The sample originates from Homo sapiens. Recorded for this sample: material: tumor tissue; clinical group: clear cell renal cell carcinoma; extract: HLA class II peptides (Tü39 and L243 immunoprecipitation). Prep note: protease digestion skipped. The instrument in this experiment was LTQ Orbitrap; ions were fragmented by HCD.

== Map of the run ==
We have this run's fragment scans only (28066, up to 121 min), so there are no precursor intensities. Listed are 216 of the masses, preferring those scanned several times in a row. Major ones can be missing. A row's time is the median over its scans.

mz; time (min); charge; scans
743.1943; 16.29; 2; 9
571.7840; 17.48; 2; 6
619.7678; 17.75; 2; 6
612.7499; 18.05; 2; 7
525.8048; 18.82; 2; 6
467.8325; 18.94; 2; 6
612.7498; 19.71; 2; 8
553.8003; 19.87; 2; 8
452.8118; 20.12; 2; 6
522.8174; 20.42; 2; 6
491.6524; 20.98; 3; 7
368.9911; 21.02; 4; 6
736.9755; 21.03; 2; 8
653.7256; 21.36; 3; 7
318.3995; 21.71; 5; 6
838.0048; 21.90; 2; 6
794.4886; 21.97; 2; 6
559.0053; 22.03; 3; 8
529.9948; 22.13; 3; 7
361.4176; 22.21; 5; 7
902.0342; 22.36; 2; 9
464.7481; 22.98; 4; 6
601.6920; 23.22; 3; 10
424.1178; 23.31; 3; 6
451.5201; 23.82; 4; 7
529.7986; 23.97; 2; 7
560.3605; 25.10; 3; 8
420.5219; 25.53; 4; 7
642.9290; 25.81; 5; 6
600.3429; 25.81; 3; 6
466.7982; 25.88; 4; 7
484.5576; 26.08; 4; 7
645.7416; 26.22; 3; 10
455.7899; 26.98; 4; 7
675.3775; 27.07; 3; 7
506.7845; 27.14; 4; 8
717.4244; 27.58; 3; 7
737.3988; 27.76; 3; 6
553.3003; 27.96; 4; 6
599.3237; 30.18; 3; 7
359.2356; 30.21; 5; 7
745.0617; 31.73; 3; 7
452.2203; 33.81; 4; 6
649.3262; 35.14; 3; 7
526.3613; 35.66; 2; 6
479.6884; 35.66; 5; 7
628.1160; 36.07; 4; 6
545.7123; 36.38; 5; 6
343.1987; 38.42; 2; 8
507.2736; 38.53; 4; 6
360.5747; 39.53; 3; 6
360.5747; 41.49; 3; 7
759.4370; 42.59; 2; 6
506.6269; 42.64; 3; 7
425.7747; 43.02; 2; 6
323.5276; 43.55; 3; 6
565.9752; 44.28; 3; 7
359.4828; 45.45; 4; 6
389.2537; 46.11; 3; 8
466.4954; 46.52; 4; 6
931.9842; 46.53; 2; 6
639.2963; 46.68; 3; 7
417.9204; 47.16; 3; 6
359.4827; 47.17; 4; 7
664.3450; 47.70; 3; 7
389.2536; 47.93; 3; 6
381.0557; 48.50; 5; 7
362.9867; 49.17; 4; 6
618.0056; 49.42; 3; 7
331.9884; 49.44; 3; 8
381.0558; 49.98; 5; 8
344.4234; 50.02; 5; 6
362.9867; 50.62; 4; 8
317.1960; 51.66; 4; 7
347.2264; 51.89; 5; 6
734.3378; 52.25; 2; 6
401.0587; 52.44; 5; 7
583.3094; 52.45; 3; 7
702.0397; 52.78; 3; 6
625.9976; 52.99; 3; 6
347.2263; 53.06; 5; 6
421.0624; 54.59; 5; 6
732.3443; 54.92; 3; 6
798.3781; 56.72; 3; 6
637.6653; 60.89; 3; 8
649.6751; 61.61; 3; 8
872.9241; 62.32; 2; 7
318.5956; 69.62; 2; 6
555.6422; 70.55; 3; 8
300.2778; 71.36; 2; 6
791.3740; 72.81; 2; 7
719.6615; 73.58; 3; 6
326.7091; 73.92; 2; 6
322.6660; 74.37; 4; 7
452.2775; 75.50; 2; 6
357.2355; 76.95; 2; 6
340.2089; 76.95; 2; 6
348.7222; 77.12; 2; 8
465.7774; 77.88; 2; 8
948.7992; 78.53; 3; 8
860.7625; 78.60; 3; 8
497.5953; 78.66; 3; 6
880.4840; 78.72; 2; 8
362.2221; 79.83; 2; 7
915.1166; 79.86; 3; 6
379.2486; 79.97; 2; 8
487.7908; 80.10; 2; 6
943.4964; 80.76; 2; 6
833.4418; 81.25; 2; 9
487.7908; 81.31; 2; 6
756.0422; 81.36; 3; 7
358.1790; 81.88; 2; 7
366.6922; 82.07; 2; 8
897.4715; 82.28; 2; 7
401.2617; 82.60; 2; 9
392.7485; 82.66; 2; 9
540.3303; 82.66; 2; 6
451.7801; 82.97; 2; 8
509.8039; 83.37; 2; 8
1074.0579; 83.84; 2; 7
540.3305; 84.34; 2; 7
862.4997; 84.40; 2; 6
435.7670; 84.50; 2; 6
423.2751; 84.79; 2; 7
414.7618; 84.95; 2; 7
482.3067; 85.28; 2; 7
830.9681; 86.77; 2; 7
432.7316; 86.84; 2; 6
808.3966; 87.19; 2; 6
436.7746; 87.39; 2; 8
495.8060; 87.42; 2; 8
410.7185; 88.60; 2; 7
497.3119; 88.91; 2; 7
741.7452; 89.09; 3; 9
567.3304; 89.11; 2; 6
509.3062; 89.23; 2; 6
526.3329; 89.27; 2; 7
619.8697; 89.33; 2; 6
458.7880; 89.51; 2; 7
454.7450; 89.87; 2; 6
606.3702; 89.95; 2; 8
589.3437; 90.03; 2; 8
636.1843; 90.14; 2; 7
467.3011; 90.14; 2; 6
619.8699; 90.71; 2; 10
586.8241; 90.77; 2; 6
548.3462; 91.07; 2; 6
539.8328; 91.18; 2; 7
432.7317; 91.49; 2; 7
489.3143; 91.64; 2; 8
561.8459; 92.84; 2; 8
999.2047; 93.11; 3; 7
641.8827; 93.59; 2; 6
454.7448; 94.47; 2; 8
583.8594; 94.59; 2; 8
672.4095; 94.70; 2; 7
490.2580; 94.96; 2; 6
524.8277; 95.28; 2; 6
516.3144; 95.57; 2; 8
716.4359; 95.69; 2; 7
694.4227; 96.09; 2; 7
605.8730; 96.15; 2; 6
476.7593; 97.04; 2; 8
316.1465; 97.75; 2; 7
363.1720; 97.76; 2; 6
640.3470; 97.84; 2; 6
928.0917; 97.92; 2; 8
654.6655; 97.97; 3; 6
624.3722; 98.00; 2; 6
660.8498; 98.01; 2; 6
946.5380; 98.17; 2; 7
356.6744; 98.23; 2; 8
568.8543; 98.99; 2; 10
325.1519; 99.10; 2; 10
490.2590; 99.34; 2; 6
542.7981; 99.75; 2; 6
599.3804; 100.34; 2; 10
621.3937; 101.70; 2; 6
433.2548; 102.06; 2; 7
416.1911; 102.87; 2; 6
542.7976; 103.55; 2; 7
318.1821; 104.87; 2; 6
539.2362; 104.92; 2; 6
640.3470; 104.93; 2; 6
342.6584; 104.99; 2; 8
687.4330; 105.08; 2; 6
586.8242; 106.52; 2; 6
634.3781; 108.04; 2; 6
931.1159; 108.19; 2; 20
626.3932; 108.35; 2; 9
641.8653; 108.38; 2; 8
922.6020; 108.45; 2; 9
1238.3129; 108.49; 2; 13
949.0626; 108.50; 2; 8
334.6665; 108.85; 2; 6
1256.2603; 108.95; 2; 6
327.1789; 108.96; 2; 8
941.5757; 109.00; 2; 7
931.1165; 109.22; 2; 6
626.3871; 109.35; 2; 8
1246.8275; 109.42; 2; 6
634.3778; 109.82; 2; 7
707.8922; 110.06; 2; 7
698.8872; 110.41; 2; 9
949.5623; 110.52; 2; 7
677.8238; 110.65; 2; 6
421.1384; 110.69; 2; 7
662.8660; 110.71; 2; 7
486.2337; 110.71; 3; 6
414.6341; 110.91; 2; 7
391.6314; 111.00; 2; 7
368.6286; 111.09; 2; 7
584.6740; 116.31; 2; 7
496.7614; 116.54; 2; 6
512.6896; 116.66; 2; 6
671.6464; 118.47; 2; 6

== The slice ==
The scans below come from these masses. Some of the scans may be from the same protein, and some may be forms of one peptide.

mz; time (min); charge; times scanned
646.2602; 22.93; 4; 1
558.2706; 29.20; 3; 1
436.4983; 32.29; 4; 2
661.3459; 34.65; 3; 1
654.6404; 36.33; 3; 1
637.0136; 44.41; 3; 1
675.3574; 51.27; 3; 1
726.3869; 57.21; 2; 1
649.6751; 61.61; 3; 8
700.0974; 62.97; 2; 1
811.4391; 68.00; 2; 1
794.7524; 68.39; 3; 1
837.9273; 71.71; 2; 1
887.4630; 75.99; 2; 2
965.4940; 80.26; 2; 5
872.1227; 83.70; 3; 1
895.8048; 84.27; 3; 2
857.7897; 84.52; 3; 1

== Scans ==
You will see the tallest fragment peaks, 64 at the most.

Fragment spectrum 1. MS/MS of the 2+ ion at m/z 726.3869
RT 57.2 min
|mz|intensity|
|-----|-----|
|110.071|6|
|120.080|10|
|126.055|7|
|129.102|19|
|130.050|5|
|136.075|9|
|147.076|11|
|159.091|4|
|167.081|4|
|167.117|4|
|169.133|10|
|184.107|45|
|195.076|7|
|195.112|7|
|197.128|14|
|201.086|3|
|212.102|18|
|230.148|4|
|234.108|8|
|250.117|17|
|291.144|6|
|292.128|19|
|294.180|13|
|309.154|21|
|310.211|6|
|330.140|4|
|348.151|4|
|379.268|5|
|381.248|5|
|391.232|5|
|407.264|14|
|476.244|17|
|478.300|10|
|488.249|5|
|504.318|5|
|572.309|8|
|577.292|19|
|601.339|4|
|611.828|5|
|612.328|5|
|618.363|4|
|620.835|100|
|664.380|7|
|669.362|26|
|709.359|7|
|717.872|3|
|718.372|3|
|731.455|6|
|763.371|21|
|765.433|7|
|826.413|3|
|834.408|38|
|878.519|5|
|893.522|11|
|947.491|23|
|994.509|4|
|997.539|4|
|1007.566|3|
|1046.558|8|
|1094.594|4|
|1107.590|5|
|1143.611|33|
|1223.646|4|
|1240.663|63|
Match: NPPPVIAWTKGGSQ
Certainty: very strong
Peaks accounted for: 147.08 -> y1, 234.11 -> y2, 348.15 -> y4, 476.24 -> y5, 577.29 -> y6, 763.37 -> y7, 834.41 -> y8, 947.49 -> y9, 1046.56 -> y10, 1143.61 -> y11, 572.31 -> y11^2, 1240.66 -> y12, 620.84 -> y12^2, 669.36 -> y13^2, 212.10 -> b2, 309.15 -> b3, 618.36 -> b6, 130.05 -> y1-17, 330.14 -> y4-18, 1223.65 -> y12-17, 611.83 -> y12-18^2, 612.33 -> y12-17^2, 195.08 -> b2-17, 291.14 -> b3-18, 292.13 -> b3-17, 488.25 -> b5-17, 184.11 -> a2, 717.87 -> p-17^2, 167.12 -> int. PP-28, 169.13 -> int. PV-28, 195.11 -> int. PP, 197.13 -> int. PV, 230.15 -> int. TK, 294.18 -> int. PPV, 310.21 -> int. PVI, 381.25 -> int. PVIA, 391.23 -> int. PPPV, 407.26 -> int. PPVI, 478.30 -> int. PPVIA, 504.32 -> int. PPPVI, 664.38 -> int. PPVIAW, 159.09 -> imm W, 718.37 -> p-17^2 13C

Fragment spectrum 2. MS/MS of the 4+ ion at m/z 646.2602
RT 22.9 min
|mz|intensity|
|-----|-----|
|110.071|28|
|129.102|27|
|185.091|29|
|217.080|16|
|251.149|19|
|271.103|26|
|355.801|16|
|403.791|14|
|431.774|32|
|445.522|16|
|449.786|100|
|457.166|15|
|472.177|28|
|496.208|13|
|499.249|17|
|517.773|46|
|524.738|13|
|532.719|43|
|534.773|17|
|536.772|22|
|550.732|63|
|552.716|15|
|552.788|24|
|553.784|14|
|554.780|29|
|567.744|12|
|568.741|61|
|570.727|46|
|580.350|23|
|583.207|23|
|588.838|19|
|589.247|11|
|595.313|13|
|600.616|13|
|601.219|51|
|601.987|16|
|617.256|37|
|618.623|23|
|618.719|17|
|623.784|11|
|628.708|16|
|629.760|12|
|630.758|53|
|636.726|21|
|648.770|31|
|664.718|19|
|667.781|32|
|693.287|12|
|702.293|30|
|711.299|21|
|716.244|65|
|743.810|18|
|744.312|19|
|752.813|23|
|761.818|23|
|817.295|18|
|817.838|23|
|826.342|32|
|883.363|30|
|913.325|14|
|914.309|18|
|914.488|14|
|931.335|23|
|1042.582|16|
Match: [Acetyl]-AAAKDTHEDHDTSTENTDESNHD
Certainty: very strong
Peaks accounted for: 271.10 -> y2, 472.18 -> y4, 601.22 -> y5, 716.24 -> y6, 817.30 -> y7, 931.34 -> y8, 185.09 -> b2, 499.25 -> b5, 617.26 -> b11^2, 667.78 -> b12^2, 445.52 -> b12^3, 711.30 -> b13^2, 761.82 -> b14^2, 826.34 -> b15^2, 883.36 -> b16^2, 589.25 -> b16^3, 583.21 -> y5-18, 913.33 -> y8-18, 914.31 -> y8-17, 457.17 -> y8-18^2, 702.29 -> b13-18^2, 752.81 -> b14-18^2, 217.08 -> int. DT, 110.07 -> imm H

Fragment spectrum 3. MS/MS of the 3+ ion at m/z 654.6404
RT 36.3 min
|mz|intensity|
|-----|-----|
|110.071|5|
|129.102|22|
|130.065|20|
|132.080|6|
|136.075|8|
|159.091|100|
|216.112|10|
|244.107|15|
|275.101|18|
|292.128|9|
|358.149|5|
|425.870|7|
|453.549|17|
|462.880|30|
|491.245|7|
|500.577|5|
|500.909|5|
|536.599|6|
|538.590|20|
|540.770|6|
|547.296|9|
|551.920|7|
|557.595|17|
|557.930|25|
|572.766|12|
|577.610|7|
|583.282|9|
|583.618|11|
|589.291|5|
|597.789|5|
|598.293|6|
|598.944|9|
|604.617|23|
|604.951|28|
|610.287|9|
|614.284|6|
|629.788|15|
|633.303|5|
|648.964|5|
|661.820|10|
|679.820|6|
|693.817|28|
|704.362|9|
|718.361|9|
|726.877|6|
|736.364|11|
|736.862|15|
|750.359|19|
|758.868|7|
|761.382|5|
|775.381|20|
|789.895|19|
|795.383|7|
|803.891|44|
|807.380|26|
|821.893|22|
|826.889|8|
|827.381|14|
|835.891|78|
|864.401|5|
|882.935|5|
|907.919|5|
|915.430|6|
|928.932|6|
Match: RPSAYM[Oxidation]REHNQLNGWS
Certainty: strong
Peaks accounted for: 292.13 -> y2, 572.77 -> b9^2, 629.79 -> b10^2, 693.82 -> b11^2, 750.36 -> b12^2, 807.38 -> b13^2, 835.89 -> b14^2, 928.93 -> b15^2, 826.89 -> b14-18^2, 827.38 -> b14-17^2, 633.30 -> p-64^3, 648.96 -> p-17^3, 358.15 -> int. NGW, 110.07 -> imm H, 136.08 -> imm Y, 159.09 -> imm W

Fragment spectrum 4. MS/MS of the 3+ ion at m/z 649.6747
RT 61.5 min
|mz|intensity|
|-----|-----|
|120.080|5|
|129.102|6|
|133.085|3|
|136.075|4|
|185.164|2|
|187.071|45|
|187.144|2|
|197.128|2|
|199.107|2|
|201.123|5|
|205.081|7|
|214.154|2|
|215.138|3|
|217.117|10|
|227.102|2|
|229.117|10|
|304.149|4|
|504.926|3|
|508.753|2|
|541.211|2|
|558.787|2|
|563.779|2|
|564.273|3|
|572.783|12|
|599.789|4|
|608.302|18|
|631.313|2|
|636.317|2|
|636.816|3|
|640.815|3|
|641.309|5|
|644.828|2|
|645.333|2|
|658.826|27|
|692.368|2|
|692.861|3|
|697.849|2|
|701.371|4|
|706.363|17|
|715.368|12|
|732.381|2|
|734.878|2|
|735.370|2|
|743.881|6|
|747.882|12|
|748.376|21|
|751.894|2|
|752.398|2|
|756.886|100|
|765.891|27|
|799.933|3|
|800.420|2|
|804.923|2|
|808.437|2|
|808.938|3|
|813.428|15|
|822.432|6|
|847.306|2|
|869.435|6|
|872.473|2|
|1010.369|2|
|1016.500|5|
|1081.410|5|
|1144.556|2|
Match: QINRYGHFQATITIVEG
Certainty: very strong
Peaks accounted for: 205.08 -> y2, 304.15 -> y3, 732.38 -> b6, 869.44 -> b7, 1016.50 -> b8, 508.75 -> b8^2, 1144.56 -> b9, 572.78 -> b9^2, 608.30 -> b10^2, 658.83 -> b11^2, 715.37 -> b12^2, 765.89 -> b13^2, 822.43 -> b14^2, 187.07 -> y2-18, 563.78 -> b9-18^2, 564.27 -> b9-17^2, 599.79 -> b10-17^2, 706.36 -> b12-18^2, 756.89 -> b13-18^2, 813.43 -> b14-18^2, 214.15 -> a2, 187.14 -> int. TI-28, 197.13 -> int. TI-18, 201.12 -> int. VE-28, 215.14 -> int. TI, 229.12 -> int. VE, 120.08 -> imm F, 136.08 -> imm Y

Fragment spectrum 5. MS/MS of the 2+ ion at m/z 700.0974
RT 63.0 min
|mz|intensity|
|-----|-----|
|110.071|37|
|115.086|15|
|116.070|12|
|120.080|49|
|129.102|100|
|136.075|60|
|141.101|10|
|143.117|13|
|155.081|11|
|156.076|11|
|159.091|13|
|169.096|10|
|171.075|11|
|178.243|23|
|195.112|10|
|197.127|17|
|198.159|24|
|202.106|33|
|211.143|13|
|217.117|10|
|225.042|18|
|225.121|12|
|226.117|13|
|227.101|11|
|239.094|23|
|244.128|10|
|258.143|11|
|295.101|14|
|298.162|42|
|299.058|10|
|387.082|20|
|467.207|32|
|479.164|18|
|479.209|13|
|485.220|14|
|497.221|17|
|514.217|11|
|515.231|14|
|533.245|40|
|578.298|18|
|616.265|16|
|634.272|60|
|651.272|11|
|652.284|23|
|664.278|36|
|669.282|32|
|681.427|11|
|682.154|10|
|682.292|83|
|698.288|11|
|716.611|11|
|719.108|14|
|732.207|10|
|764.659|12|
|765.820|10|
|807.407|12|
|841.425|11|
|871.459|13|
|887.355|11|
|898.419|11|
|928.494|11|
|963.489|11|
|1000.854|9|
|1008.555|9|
Match: unknown

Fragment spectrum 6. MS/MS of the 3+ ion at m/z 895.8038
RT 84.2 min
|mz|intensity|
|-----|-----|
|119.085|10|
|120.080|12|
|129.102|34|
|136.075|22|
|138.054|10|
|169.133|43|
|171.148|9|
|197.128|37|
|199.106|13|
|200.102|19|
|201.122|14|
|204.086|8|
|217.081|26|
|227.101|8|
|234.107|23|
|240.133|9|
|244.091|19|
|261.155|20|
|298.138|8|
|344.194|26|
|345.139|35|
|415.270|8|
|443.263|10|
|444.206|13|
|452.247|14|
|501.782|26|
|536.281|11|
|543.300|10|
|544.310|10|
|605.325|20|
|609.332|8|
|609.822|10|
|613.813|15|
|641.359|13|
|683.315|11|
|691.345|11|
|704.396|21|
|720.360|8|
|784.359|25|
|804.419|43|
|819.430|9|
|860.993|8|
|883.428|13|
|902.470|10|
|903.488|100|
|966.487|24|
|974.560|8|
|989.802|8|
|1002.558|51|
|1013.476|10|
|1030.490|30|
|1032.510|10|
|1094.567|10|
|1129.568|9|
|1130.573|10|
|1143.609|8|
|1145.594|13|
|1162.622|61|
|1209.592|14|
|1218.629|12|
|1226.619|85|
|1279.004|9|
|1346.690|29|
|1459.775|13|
Match: AQVKDVYVVTDQIPVFVTM[Oxidation]FQKN
Certainty: very strong
Peaks accounted for: 261.16 -> y2, 536.28 -> y4, 683.32 -> y5, 784.36 -> y6, 883.43 -> y7, 1030.49 -> y8, 1129.57 -> y9, 1226.62 -> y10, 613.81 -> y10^2, 200.10 -> b2, 641.36 -> b6, 804.42 -> b7, 903.49 -> b8, 452.25 -> b8^2, 1002.56 -> b9, 501.78 -> b9^2, 1218.63 -> b11, 609.82 -> b11^2, 1346.69 -> b12, 1459.78 -> b13, 720.36 -> y6-64, 819.43 -> y7-64, 1013.48 -> y8-17, 1162.62 -> y10-64, 1209.59 -> y10-17, 543.30 -> b10-18^2, 974.56 -> a9, 169.13 -> int. PV-28, 197.13 -> int. PV, 201.12 -> int. VT, 217.08 -> int. TD, 244.09 -> int. DQ, 344.19 -> int. PVF, 345.14 -> int. TDQ, 443.26 -> int. PVFV, 444.21 -> int. VTDQ, 544.31 -> int. PVFVT, 691.35 -> int. PVFVTM[Oxidation], 120.08 -> imm F, 136.08 -> imm Y, 1130.57 -> y9 13C

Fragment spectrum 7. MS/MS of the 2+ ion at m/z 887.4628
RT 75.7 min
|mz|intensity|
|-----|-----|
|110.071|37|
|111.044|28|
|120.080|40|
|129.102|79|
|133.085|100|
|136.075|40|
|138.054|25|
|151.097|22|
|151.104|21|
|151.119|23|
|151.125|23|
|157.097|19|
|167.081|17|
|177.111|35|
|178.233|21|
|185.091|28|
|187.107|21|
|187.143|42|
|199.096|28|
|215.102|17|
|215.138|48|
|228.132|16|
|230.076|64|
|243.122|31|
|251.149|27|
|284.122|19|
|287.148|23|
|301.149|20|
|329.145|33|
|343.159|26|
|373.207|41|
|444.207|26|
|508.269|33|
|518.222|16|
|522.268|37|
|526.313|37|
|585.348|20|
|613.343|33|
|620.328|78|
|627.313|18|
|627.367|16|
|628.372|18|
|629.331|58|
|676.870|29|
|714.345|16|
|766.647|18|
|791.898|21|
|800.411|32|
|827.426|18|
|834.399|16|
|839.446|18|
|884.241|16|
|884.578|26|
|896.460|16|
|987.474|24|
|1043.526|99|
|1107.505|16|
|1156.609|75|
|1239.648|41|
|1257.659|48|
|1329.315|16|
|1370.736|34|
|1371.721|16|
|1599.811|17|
Match: KFHISPEGFLTINDVG
Certainty: very strong
Peaks accounted for: 526.31 -> b4, 613.34 -> b5, 839.45 -> b7, 896.46 -> b8, 1043.53 -> b9, 522.27 -> b9^2, 1156.61 -> b10, 1257.66 -> b11, 629.33 -> b11^2, 1370.74 -> b12, 1599.81 -> b14, 800.41 -> b14^2, 157.10 -> y2-18, 1239.65 -> b11-18, 620.33 -> b11-18^2, 676.87 -> b12-18^2, 791.90 -> b14-17^2, 585.35 -> a5, 284.12 -> int. PEG, 329.15 -> int. NDV, 343.16 -> int. IND, 444.21 -> int. TIND, 110.07 -> imm H, 120.08 -> imm F

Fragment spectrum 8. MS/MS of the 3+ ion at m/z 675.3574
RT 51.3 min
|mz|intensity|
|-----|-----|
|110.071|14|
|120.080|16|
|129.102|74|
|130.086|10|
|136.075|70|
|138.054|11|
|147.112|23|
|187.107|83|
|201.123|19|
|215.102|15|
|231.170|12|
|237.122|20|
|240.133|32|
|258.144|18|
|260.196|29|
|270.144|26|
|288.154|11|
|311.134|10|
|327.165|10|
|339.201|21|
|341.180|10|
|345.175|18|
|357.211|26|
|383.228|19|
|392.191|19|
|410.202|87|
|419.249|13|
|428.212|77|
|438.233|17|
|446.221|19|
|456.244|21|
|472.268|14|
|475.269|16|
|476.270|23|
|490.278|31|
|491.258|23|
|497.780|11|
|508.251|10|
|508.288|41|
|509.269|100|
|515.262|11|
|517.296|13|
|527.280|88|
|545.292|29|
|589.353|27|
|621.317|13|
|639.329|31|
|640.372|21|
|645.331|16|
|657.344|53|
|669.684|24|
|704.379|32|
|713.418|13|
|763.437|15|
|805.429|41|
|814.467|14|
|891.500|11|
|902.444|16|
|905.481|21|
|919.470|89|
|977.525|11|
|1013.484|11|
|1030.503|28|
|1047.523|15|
Match: DVKKELTYQNTDLSEIK
Certainty: very strong
Peaks accounted for: 147.11 -> y1, 260.20 -> y2, 476.27 -> y4, 589.35 -> y5, 704.38 -> y6, 805.43 -> y7, 919.47 -> y8, 1047.52 -> y9, 905.48 -> y15^2, 215.10 -> b2, 713.42 -> b6, 357.21 -> b6^2, 814.47 -> b7, 977.53 -> b8, 129.10 -> y1-18, 130.09 -> y1-17, 902.44 -> y8-17, 1030.50 -> y9-17, 515.26 -> y9-18^2, 187.11 -> a2, 669.68 -> p-17^3, 136.08 -> imm Y

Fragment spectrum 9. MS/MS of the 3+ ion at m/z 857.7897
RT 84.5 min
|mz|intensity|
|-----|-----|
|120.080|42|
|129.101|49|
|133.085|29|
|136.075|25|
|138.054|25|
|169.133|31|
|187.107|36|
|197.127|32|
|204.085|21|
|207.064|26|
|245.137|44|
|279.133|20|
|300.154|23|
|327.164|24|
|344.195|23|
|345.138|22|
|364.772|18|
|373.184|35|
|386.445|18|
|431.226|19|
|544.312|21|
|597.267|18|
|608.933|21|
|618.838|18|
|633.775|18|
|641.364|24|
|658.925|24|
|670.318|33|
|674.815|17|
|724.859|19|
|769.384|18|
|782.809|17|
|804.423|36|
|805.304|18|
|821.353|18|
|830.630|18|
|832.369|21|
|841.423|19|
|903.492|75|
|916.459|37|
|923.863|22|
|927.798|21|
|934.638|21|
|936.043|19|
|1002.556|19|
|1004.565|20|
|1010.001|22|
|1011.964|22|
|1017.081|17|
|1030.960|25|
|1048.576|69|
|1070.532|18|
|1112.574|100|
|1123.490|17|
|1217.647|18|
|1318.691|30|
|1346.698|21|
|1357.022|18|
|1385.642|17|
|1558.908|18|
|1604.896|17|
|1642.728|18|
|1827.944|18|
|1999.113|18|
Compared with scan 6, this peptide measures about 114.04 Da lighter. The peaks in common include scan 6's b6, b7, b8, b9 and b12. Moved by the same mass: that scan's y6 to 670.32 (y5 here), y7 to 769.38 (y6 here), y8 to 916.46 (y7 here), y10 to 1112.57 (y9 here).
Match: AQVKDVYVVTDQIPVFVTM[Oxidation]FQK
Certainty: strong
Peaks accounted for: 670.32 -> y5, 769.38 -> y6, 916.46 -> y7, 1112.57 -> y9, 641.36 -> b6, 804.42 -> b7, 903.49 -> b8, 1002.56 -> b9, 1346.70 -> b12, 129.10 -> y1-18, 1048.58 -> y9-64, 1318.69 -> a12, 344.20 -> int. PVF, 345.14 -> int. TDQ, 544.31 -> int. PVFVT, 120.08 -> imm F, 136.08 -> imm Y

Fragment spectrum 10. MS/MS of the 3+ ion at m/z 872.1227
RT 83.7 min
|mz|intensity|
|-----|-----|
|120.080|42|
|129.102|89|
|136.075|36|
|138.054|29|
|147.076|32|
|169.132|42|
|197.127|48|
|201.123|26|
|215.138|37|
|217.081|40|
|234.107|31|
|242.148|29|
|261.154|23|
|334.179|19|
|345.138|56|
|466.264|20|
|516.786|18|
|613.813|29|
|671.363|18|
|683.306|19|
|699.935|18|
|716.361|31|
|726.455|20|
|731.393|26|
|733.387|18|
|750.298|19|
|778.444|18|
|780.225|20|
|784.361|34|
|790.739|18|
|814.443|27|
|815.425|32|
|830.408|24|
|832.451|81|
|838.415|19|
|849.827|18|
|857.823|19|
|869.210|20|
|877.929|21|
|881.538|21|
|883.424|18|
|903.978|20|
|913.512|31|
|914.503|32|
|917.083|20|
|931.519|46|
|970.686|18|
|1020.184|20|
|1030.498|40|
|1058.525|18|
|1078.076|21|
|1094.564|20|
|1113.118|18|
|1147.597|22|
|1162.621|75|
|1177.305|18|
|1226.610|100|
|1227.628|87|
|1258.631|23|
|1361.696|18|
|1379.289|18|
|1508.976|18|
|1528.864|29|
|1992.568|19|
Compared with scan 6, this peptide measures about 71.04 Da lighter. Shared peaks include that scan's y2, y5, y6, y7, y8, y10 and y10^2. Moved by the same mass, divided by the ion's charge: scan 6's b7 to 733.39 (b6 here), b8 to 832.45 (b7 here), b9 to 931.52 (b8 here), b9^2 to 466.26 (b8^2 here), b11 to 1147.60 (b10 here).
Match: QVKDVYVVTDQIPVFVTM[Oxidation]FQKN
Certainty: very strong
Peaks accounted for: 261.15 -> y2, 683.31 -> y5, 784.36 -> y6, 883.42 -> y7, 1030.50 -> y8, 1226.61 -> y10, 613.81 -> y10^2, 733.39 -> b6, 832.45 -> b7, 931.52 -> b8, 466.26 -> b8^2, 516.79 -> b9^2, 1147.60 -> b10, 1162.62 -> y10-64, 716.36 -> b6-17, 814.44 -> b7-18, 815.43 -> b7-17, 913.51 -> b8-18, 914.50 -> b8-17, 1258.63 -> b11-17, 345.14 -> int. TDQ, 120.08 -> imm F, 136.08 -> imm Y

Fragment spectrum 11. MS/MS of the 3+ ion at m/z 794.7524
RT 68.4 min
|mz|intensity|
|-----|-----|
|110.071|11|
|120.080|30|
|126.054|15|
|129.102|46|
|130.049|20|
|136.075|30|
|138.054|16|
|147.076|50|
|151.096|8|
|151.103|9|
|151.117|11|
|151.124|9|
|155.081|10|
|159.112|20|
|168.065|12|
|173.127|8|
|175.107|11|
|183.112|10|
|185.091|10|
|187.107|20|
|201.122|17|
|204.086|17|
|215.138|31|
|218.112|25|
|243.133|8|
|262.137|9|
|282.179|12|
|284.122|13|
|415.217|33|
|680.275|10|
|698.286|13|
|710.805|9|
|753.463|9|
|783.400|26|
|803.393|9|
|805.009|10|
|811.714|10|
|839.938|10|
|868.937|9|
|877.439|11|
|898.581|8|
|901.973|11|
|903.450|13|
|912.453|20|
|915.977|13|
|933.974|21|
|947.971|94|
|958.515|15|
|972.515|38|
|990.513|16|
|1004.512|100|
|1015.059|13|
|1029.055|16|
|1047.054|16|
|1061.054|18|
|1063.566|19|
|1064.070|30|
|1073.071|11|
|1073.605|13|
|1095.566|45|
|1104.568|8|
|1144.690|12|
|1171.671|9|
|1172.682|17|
Match: ISVPDRDPASPLRM[Oxidation]ANSALISVG
Certainty: strong
Peaks accounted for: 175.11 -> y2, 262.14 -> y3, 201.12 -> b2, 783.40 -> b7, 868.94 -> b16^2, 912.45 -> b17^2, 947.97 -> b18^2, 1004.51 -> b19^2, 1061.05 -> b20^2, 1104.57 -> b21^2, 183.11 -> b2-18, 282.18 -> b3-18, 903.45 -> b17-18^2, 1095.57 -> b21-18^2, 173.13 -> a2, 284.12 -> int. DPA

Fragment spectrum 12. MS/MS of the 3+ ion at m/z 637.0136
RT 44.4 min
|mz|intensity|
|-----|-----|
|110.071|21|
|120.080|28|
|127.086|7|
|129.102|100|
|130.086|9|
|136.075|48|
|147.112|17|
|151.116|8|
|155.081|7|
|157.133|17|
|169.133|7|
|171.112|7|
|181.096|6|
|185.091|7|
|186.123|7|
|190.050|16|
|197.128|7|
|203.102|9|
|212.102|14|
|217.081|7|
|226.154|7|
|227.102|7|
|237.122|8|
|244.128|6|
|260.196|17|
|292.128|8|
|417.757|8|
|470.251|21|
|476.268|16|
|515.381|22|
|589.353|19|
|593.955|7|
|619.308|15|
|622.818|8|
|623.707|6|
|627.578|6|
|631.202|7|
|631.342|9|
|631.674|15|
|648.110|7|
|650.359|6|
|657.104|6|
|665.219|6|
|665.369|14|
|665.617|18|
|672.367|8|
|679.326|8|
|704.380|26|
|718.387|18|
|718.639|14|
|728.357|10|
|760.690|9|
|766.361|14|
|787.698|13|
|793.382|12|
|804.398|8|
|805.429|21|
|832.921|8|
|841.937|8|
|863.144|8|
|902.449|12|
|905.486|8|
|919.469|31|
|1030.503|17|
Against scan 8, the neutral mass is about 115.03 Da lighter. The peaks in common include scan 8's y1, y2, y4, y5, y6, y7, y8 and y15^2.
Match: VKKELTYQNTDLSEIK
Certainty: very strong
Peaks accounted for: 147.11 -> y1, 260.20 -> y2, 476.27 -> y4, 589.35 -> y5, 704.38 -> y6, 805.43 -> y7, 919.47 -> y8, 905.49 -> y15^2, 129.10 -> y1-18, 130.09 -> y1-17, 902.45 -> y8-17, 1030.50 -> y9-17, 832.92 -> y14-17^2, 631.34 -> p-17^3, 136.08 -> imm Y, 631.67 -> p-17^3 13C

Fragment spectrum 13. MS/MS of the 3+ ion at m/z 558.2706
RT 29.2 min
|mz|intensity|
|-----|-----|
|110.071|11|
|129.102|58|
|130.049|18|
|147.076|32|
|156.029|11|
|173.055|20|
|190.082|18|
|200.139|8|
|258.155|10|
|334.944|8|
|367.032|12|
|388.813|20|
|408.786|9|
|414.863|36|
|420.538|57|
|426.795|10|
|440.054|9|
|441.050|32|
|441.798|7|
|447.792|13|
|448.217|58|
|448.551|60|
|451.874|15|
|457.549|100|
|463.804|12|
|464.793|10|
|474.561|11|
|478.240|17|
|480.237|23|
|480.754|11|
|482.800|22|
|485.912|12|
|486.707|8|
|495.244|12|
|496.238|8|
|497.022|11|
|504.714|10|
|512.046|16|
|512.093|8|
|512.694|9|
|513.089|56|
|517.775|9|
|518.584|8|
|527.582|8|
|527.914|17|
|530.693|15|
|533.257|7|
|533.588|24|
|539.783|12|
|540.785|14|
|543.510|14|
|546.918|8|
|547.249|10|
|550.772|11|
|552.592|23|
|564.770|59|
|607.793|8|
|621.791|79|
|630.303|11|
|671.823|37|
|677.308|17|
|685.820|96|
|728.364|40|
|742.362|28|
Match: RPSAYMREHNQLNG
Certainty: strong
Peaks accounted for: 190.08 -> y2, 496.24 -> b8^2, 564.77 -> b9^2, 621.79 -> b10^2, 685.82 -> b11^2, 742.36 -> b12^2, 173.06 -> y2-17, 677.31 -> b11-17^2, 552.59 -> p-17^3, 110.07 -> imm H

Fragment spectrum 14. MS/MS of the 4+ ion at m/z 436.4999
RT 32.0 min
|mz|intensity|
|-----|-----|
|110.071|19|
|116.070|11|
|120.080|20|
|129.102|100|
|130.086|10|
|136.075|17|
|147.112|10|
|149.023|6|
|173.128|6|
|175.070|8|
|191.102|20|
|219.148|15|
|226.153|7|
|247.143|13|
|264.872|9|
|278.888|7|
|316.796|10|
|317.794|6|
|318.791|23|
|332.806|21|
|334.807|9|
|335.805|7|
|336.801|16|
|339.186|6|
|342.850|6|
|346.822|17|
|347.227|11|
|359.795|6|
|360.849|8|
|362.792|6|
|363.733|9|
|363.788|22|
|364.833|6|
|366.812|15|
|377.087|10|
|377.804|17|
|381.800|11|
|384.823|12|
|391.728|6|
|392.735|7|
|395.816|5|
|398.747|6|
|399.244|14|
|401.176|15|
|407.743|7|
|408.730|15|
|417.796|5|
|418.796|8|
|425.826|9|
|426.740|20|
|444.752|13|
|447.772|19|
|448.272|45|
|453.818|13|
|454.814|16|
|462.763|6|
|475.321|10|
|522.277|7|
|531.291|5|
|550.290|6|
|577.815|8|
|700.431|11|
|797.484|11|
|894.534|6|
Match: DSKLNYKPPPQKSLK
Certainty: strong
Peaks accounted for: 147.11 -> y1, 347.23 -> y3, 475.32 -> y4, 700.43 -> y6, 797.48 -> y7, 399.24 -> y7^2, 894.53 -> y8, 447.77 -> y8^2, 407.74 -> y14^4, 522.28 -> b9^2, 129.10 -> y1-18, 130.09 -> y1-17, 175.07 -> a2, 136.08 -> imm Y

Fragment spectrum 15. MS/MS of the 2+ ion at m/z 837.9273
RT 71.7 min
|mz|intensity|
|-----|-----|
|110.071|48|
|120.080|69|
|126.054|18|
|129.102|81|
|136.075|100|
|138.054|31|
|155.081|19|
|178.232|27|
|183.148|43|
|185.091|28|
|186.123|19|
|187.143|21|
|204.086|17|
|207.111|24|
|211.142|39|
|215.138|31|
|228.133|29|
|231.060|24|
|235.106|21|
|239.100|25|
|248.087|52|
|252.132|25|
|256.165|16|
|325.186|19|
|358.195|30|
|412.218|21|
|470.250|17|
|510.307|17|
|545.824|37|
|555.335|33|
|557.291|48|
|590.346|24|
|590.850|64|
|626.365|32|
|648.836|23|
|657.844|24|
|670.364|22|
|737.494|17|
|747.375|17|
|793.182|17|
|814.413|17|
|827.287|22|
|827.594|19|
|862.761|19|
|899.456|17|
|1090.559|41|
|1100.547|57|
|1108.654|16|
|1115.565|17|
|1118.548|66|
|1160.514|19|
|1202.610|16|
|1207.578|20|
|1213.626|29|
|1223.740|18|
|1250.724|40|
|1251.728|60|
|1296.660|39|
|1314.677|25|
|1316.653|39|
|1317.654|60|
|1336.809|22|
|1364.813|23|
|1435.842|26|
Match: GKFHISPEGFLTIND
Certainty: very strong
Peaks accounted for: 248.09 -> y2, 186.12 -> b2, 470.25 -> b4, 670.36 -> b6, 1100.55 -> b10, 1213.63 -> b11, 1314.68 -> b12, 657.84 -> b12^2, 231.06 -> y2-17, 557.29 -> y5-18, 1296.66 -> b12-18, 648.84 -> b12-18^2, 110.07 -> imm H, 120.08 -> imm F

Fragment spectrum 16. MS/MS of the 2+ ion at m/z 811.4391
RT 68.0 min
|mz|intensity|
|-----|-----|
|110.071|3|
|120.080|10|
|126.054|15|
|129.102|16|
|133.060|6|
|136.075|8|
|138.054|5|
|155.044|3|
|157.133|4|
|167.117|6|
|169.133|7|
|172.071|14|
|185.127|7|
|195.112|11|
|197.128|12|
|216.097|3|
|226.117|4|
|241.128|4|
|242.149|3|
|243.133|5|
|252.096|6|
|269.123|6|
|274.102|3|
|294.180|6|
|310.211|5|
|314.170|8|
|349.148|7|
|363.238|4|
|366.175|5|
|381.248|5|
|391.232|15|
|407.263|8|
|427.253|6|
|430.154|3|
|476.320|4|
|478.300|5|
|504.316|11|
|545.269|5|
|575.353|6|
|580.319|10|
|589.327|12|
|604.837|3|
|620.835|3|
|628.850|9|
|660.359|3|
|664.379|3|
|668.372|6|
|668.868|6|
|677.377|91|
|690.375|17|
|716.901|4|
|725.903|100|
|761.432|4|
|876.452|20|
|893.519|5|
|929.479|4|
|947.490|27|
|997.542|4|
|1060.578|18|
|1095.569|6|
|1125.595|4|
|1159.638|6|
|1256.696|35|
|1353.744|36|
Match: GNPPPVIAWTKGGSQL
Certainty: very strong
Peaks accounted for: 589.33 -> y6, 690.38 -> y7, 876.45 -> y8, 947.49 -> y9, 1060.58 -> y10, 1159.64 -> y11, 580.32 -> y11^2, 1256.70 -> y12, 628.85 -> y12^2, 1353.74 -> y13, 677.38 -> y13^2, 725.90 -> y14^2, 172.07 -> b2, 269.12 -> b3, 366.18 -> b4, 242.15 -> y2-18, 243.13 -> y2-17, 929.48 -> y9-18, 668.37 -> y13-18^2, 668.87 -> y13-17^2, 716.90 -> y14-18^2, 155.04 -> b2-17, 252.10 -> b3-17, 349.15 -> b4-17, 545.27 -> b6-17, 241.13 -> a3, 157.13 -> int. IA-28, 167.12 -> int. PP-28, 169.13 -> int. PV-28, 185.13 -> int. IA, 195.11 -> int. PP, 197.13 -> int. PV, 216.10 -> int. SQ, 294.18 -> int. PPV, 310.21 -> int. PVI, 381.25 -> int. PVIA, 391.23 -> int. PPPV, 407.26 -> int. PPVI, 478.30 -> int. PPVIA, 504.32 -> int. PPPVI, 575.35 -> int. PPPVIA, 664.38 -> int. PPVIAW

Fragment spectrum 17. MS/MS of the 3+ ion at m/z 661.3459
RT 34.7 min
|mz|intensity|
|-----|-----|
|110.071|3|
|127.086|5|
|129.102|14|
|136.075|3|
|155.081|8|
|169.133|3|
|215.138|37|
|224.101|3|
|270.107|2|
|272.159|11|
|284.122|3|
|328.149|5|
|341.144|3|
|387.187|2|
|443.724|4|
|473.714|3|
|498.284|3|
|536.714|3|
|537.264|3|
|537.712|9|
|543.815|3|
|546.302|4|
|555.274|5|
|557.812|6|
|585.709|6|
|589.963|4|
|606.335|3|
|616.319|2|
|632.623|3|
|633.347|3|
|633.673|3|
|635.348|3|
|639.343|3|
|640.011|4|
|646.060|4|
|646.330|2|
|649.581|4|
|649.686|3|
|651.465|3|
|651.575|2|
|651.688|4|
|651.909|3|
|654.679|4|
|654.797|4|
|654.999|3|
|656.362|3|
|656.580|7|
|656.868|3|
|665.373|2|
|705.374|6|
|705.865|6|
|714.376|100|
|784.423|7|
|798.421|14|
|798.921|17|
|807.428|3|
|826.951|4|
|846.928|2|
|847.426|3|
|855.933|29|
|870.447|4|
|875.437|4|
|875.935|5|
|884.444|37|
Match: PVRQPRHTAAPTDPADGPV
Certainty: strong
Peaks accounted for: 215.14 -> y2, 272.16 -> y3, 387.19 -> y4, 555.27 -> y6, 557.81 -> b10^2, 606.34 -> b11^2, 656.87 -> b12^2, 714.38 -> b13^2, 798.42 -> b15^2, 855.93 -> b16^2, 884.44 -> b17^2, 537.26 -> y6-18, 705.37 -> b13-18^2, 705.87 -> b13-17^2, 846.93 -> b16-18^2, 847.43 -> b16-17^2, 875.44 -> b17-18^2, 875.94 -> b17-17^2, 169.13 -> a2, 127.09 -> int. GP-28, 155.08 -> int. GP, 270.11 -> int. DGP, 284.12 -> int. DPA, 341.14 -> int. PADG, 110.07 -> imm H, 798.92 -> b15^2 13C

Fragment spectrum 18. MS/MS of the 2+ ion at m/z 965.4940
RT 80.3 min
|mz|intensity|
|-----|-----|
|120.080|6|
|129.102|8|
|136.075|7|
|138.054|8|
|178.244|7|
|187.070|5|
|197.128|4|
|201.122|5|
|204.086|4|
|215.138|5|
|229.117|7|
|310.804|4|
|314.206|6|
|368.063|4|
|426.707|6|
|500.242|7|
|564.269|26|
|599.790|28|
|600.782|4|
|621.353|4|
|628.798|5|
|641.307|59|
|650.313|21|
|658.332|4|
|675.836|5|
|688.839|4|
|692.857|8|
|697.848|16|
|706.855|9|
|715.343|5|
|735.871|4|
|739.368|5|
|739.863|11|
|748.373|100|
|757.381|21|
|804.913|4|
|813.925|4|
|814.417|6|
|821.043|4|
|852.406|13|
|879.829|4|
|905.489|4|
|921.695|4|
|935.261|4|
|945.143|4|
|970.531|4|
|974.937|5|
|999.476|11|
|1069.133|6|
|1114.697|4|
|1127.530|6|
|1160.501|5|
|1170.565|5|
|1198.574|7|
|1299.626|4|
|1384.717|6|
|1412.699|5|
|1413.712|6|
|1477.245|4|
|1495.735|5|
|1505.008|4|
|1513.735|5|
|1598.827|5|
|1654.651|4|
Compared with scan 4, the neutral mass is about 17.03 Da lighter. Moved by the same mass, divided by the ion's charge: scan 4's b6 to 715.34, b7 to 852.41, b8 to 999.48, b8^2 to 500.24, b9 to 1127.53.
Match: [Gln->pyro-Glu]-QINRYGHFQATITIVEG
Certainty: very strong
Peaks accounted for: 658.33 -> b5, 715.34 -> b6, 852.41 -> b7, 999.48 -> b8, 500.24 -> b8^2, 1127.53 -> b9, 564.27 -> b9^2, 1198.57 -> b10, 599.79 -> b10^2, 1299.63 -> b11, 650.31 -> b11^2, 1412.70 -> b12, 706.86 -> b12^2, 1513.74 -> b13, 757.38 -> b13^2, 813.93 -> b14^2, 187.07 -> y2-18, 641.31 -> b5-17, 697.85 -> b12-18^2, 1495.74 -> b13-18, 748.37 -> b13-18^2, 804.91 -> b14-18^2, 197.13 -> a2, 1384.72 -> a12, 201.12 -> int. VE-28, 215.14 -> int. TI, 229.12 -> int. VE, 314.21 -> int. TIV, 120.08 -> imm F, 136.08 -> imm Y, 1413.71 -> b12 13C

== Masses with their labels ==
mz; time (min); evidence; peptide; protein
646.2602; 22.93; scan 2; [Acetyl]-AAAKDTHEDHDTSTENTDESNHD; RANBP1
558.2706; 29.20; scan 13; RPSAYMREHNQLNG; GPNMB
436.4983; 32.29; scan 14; DSKLNYKPPPQKSLK; ARHGDIB
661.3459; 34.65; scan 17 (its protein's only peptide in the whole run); PVRQPRHTAAPTDPADGPV; PLP2 (rests on one peptide)
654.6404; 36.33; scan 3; RPSAYM[Oxidation]REHNQLNGWS; GPNMB
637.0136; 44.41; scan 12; VKKELTYQNTDLSEIK; LRRFIP1
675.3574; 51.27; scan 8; DVKKELTYQNTDLSEIK; LRRFIP1
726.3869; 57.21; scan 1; NPPPVIAWTKGGSQ; PXDN
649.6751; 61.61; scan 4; QINRYGHFQATITIVEG; GPNMB
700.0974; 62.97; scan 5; unknown; -
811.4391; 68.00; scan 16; GNPPPVIAWTKGGSQL; PXDN
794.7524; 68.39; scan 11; ISVPDRDPASPLRM[Oxidation]ANSALISVG; GPNMB
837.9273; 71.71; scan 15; GKFHISPEGFLTIND; PXDN
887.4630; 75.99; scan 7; KFHISPEGFLTINDVG; PXDN
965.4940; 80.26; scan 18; [Gln->pyro-Glu]-QINRYGHFQATITIVEG; GPNMB
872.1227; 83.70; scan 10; QVKDVYVVTDQIPVFVTM[Oxidation]FQKN; GPNMB
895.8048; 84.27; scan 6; AQVKDVYVVTDQIPVFVTM[Oxidation]FQKN; GPNMB
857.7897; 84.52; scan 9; AQVKDVYVVTDQIPVFVTM[Oxidation]FQK; GPNMB

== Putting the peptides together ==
- Scans 1, 7, 15 and 16: 4 peptides of Peroxidasin homolog (PXDN, Q92626). These scans cover residues 458-473 and 569-585 of its 1479 residues.
- Scans 3, 4, 6, 9, 10, 11, 13 and 18: 7 peptides of Transmembrane glycoprotein NMB (GPNMB, Q14956). These scans cover residues 33-48, 224-246, 370-386 and 483-505 of its 572 residues.
- Scans 8 and 12: 2 peptides of Leucine-rich repeat flightless-interacting protein 1 (LRRFIP1, Q32MZ4). These scans cover residues 590-606 of its 808 residues.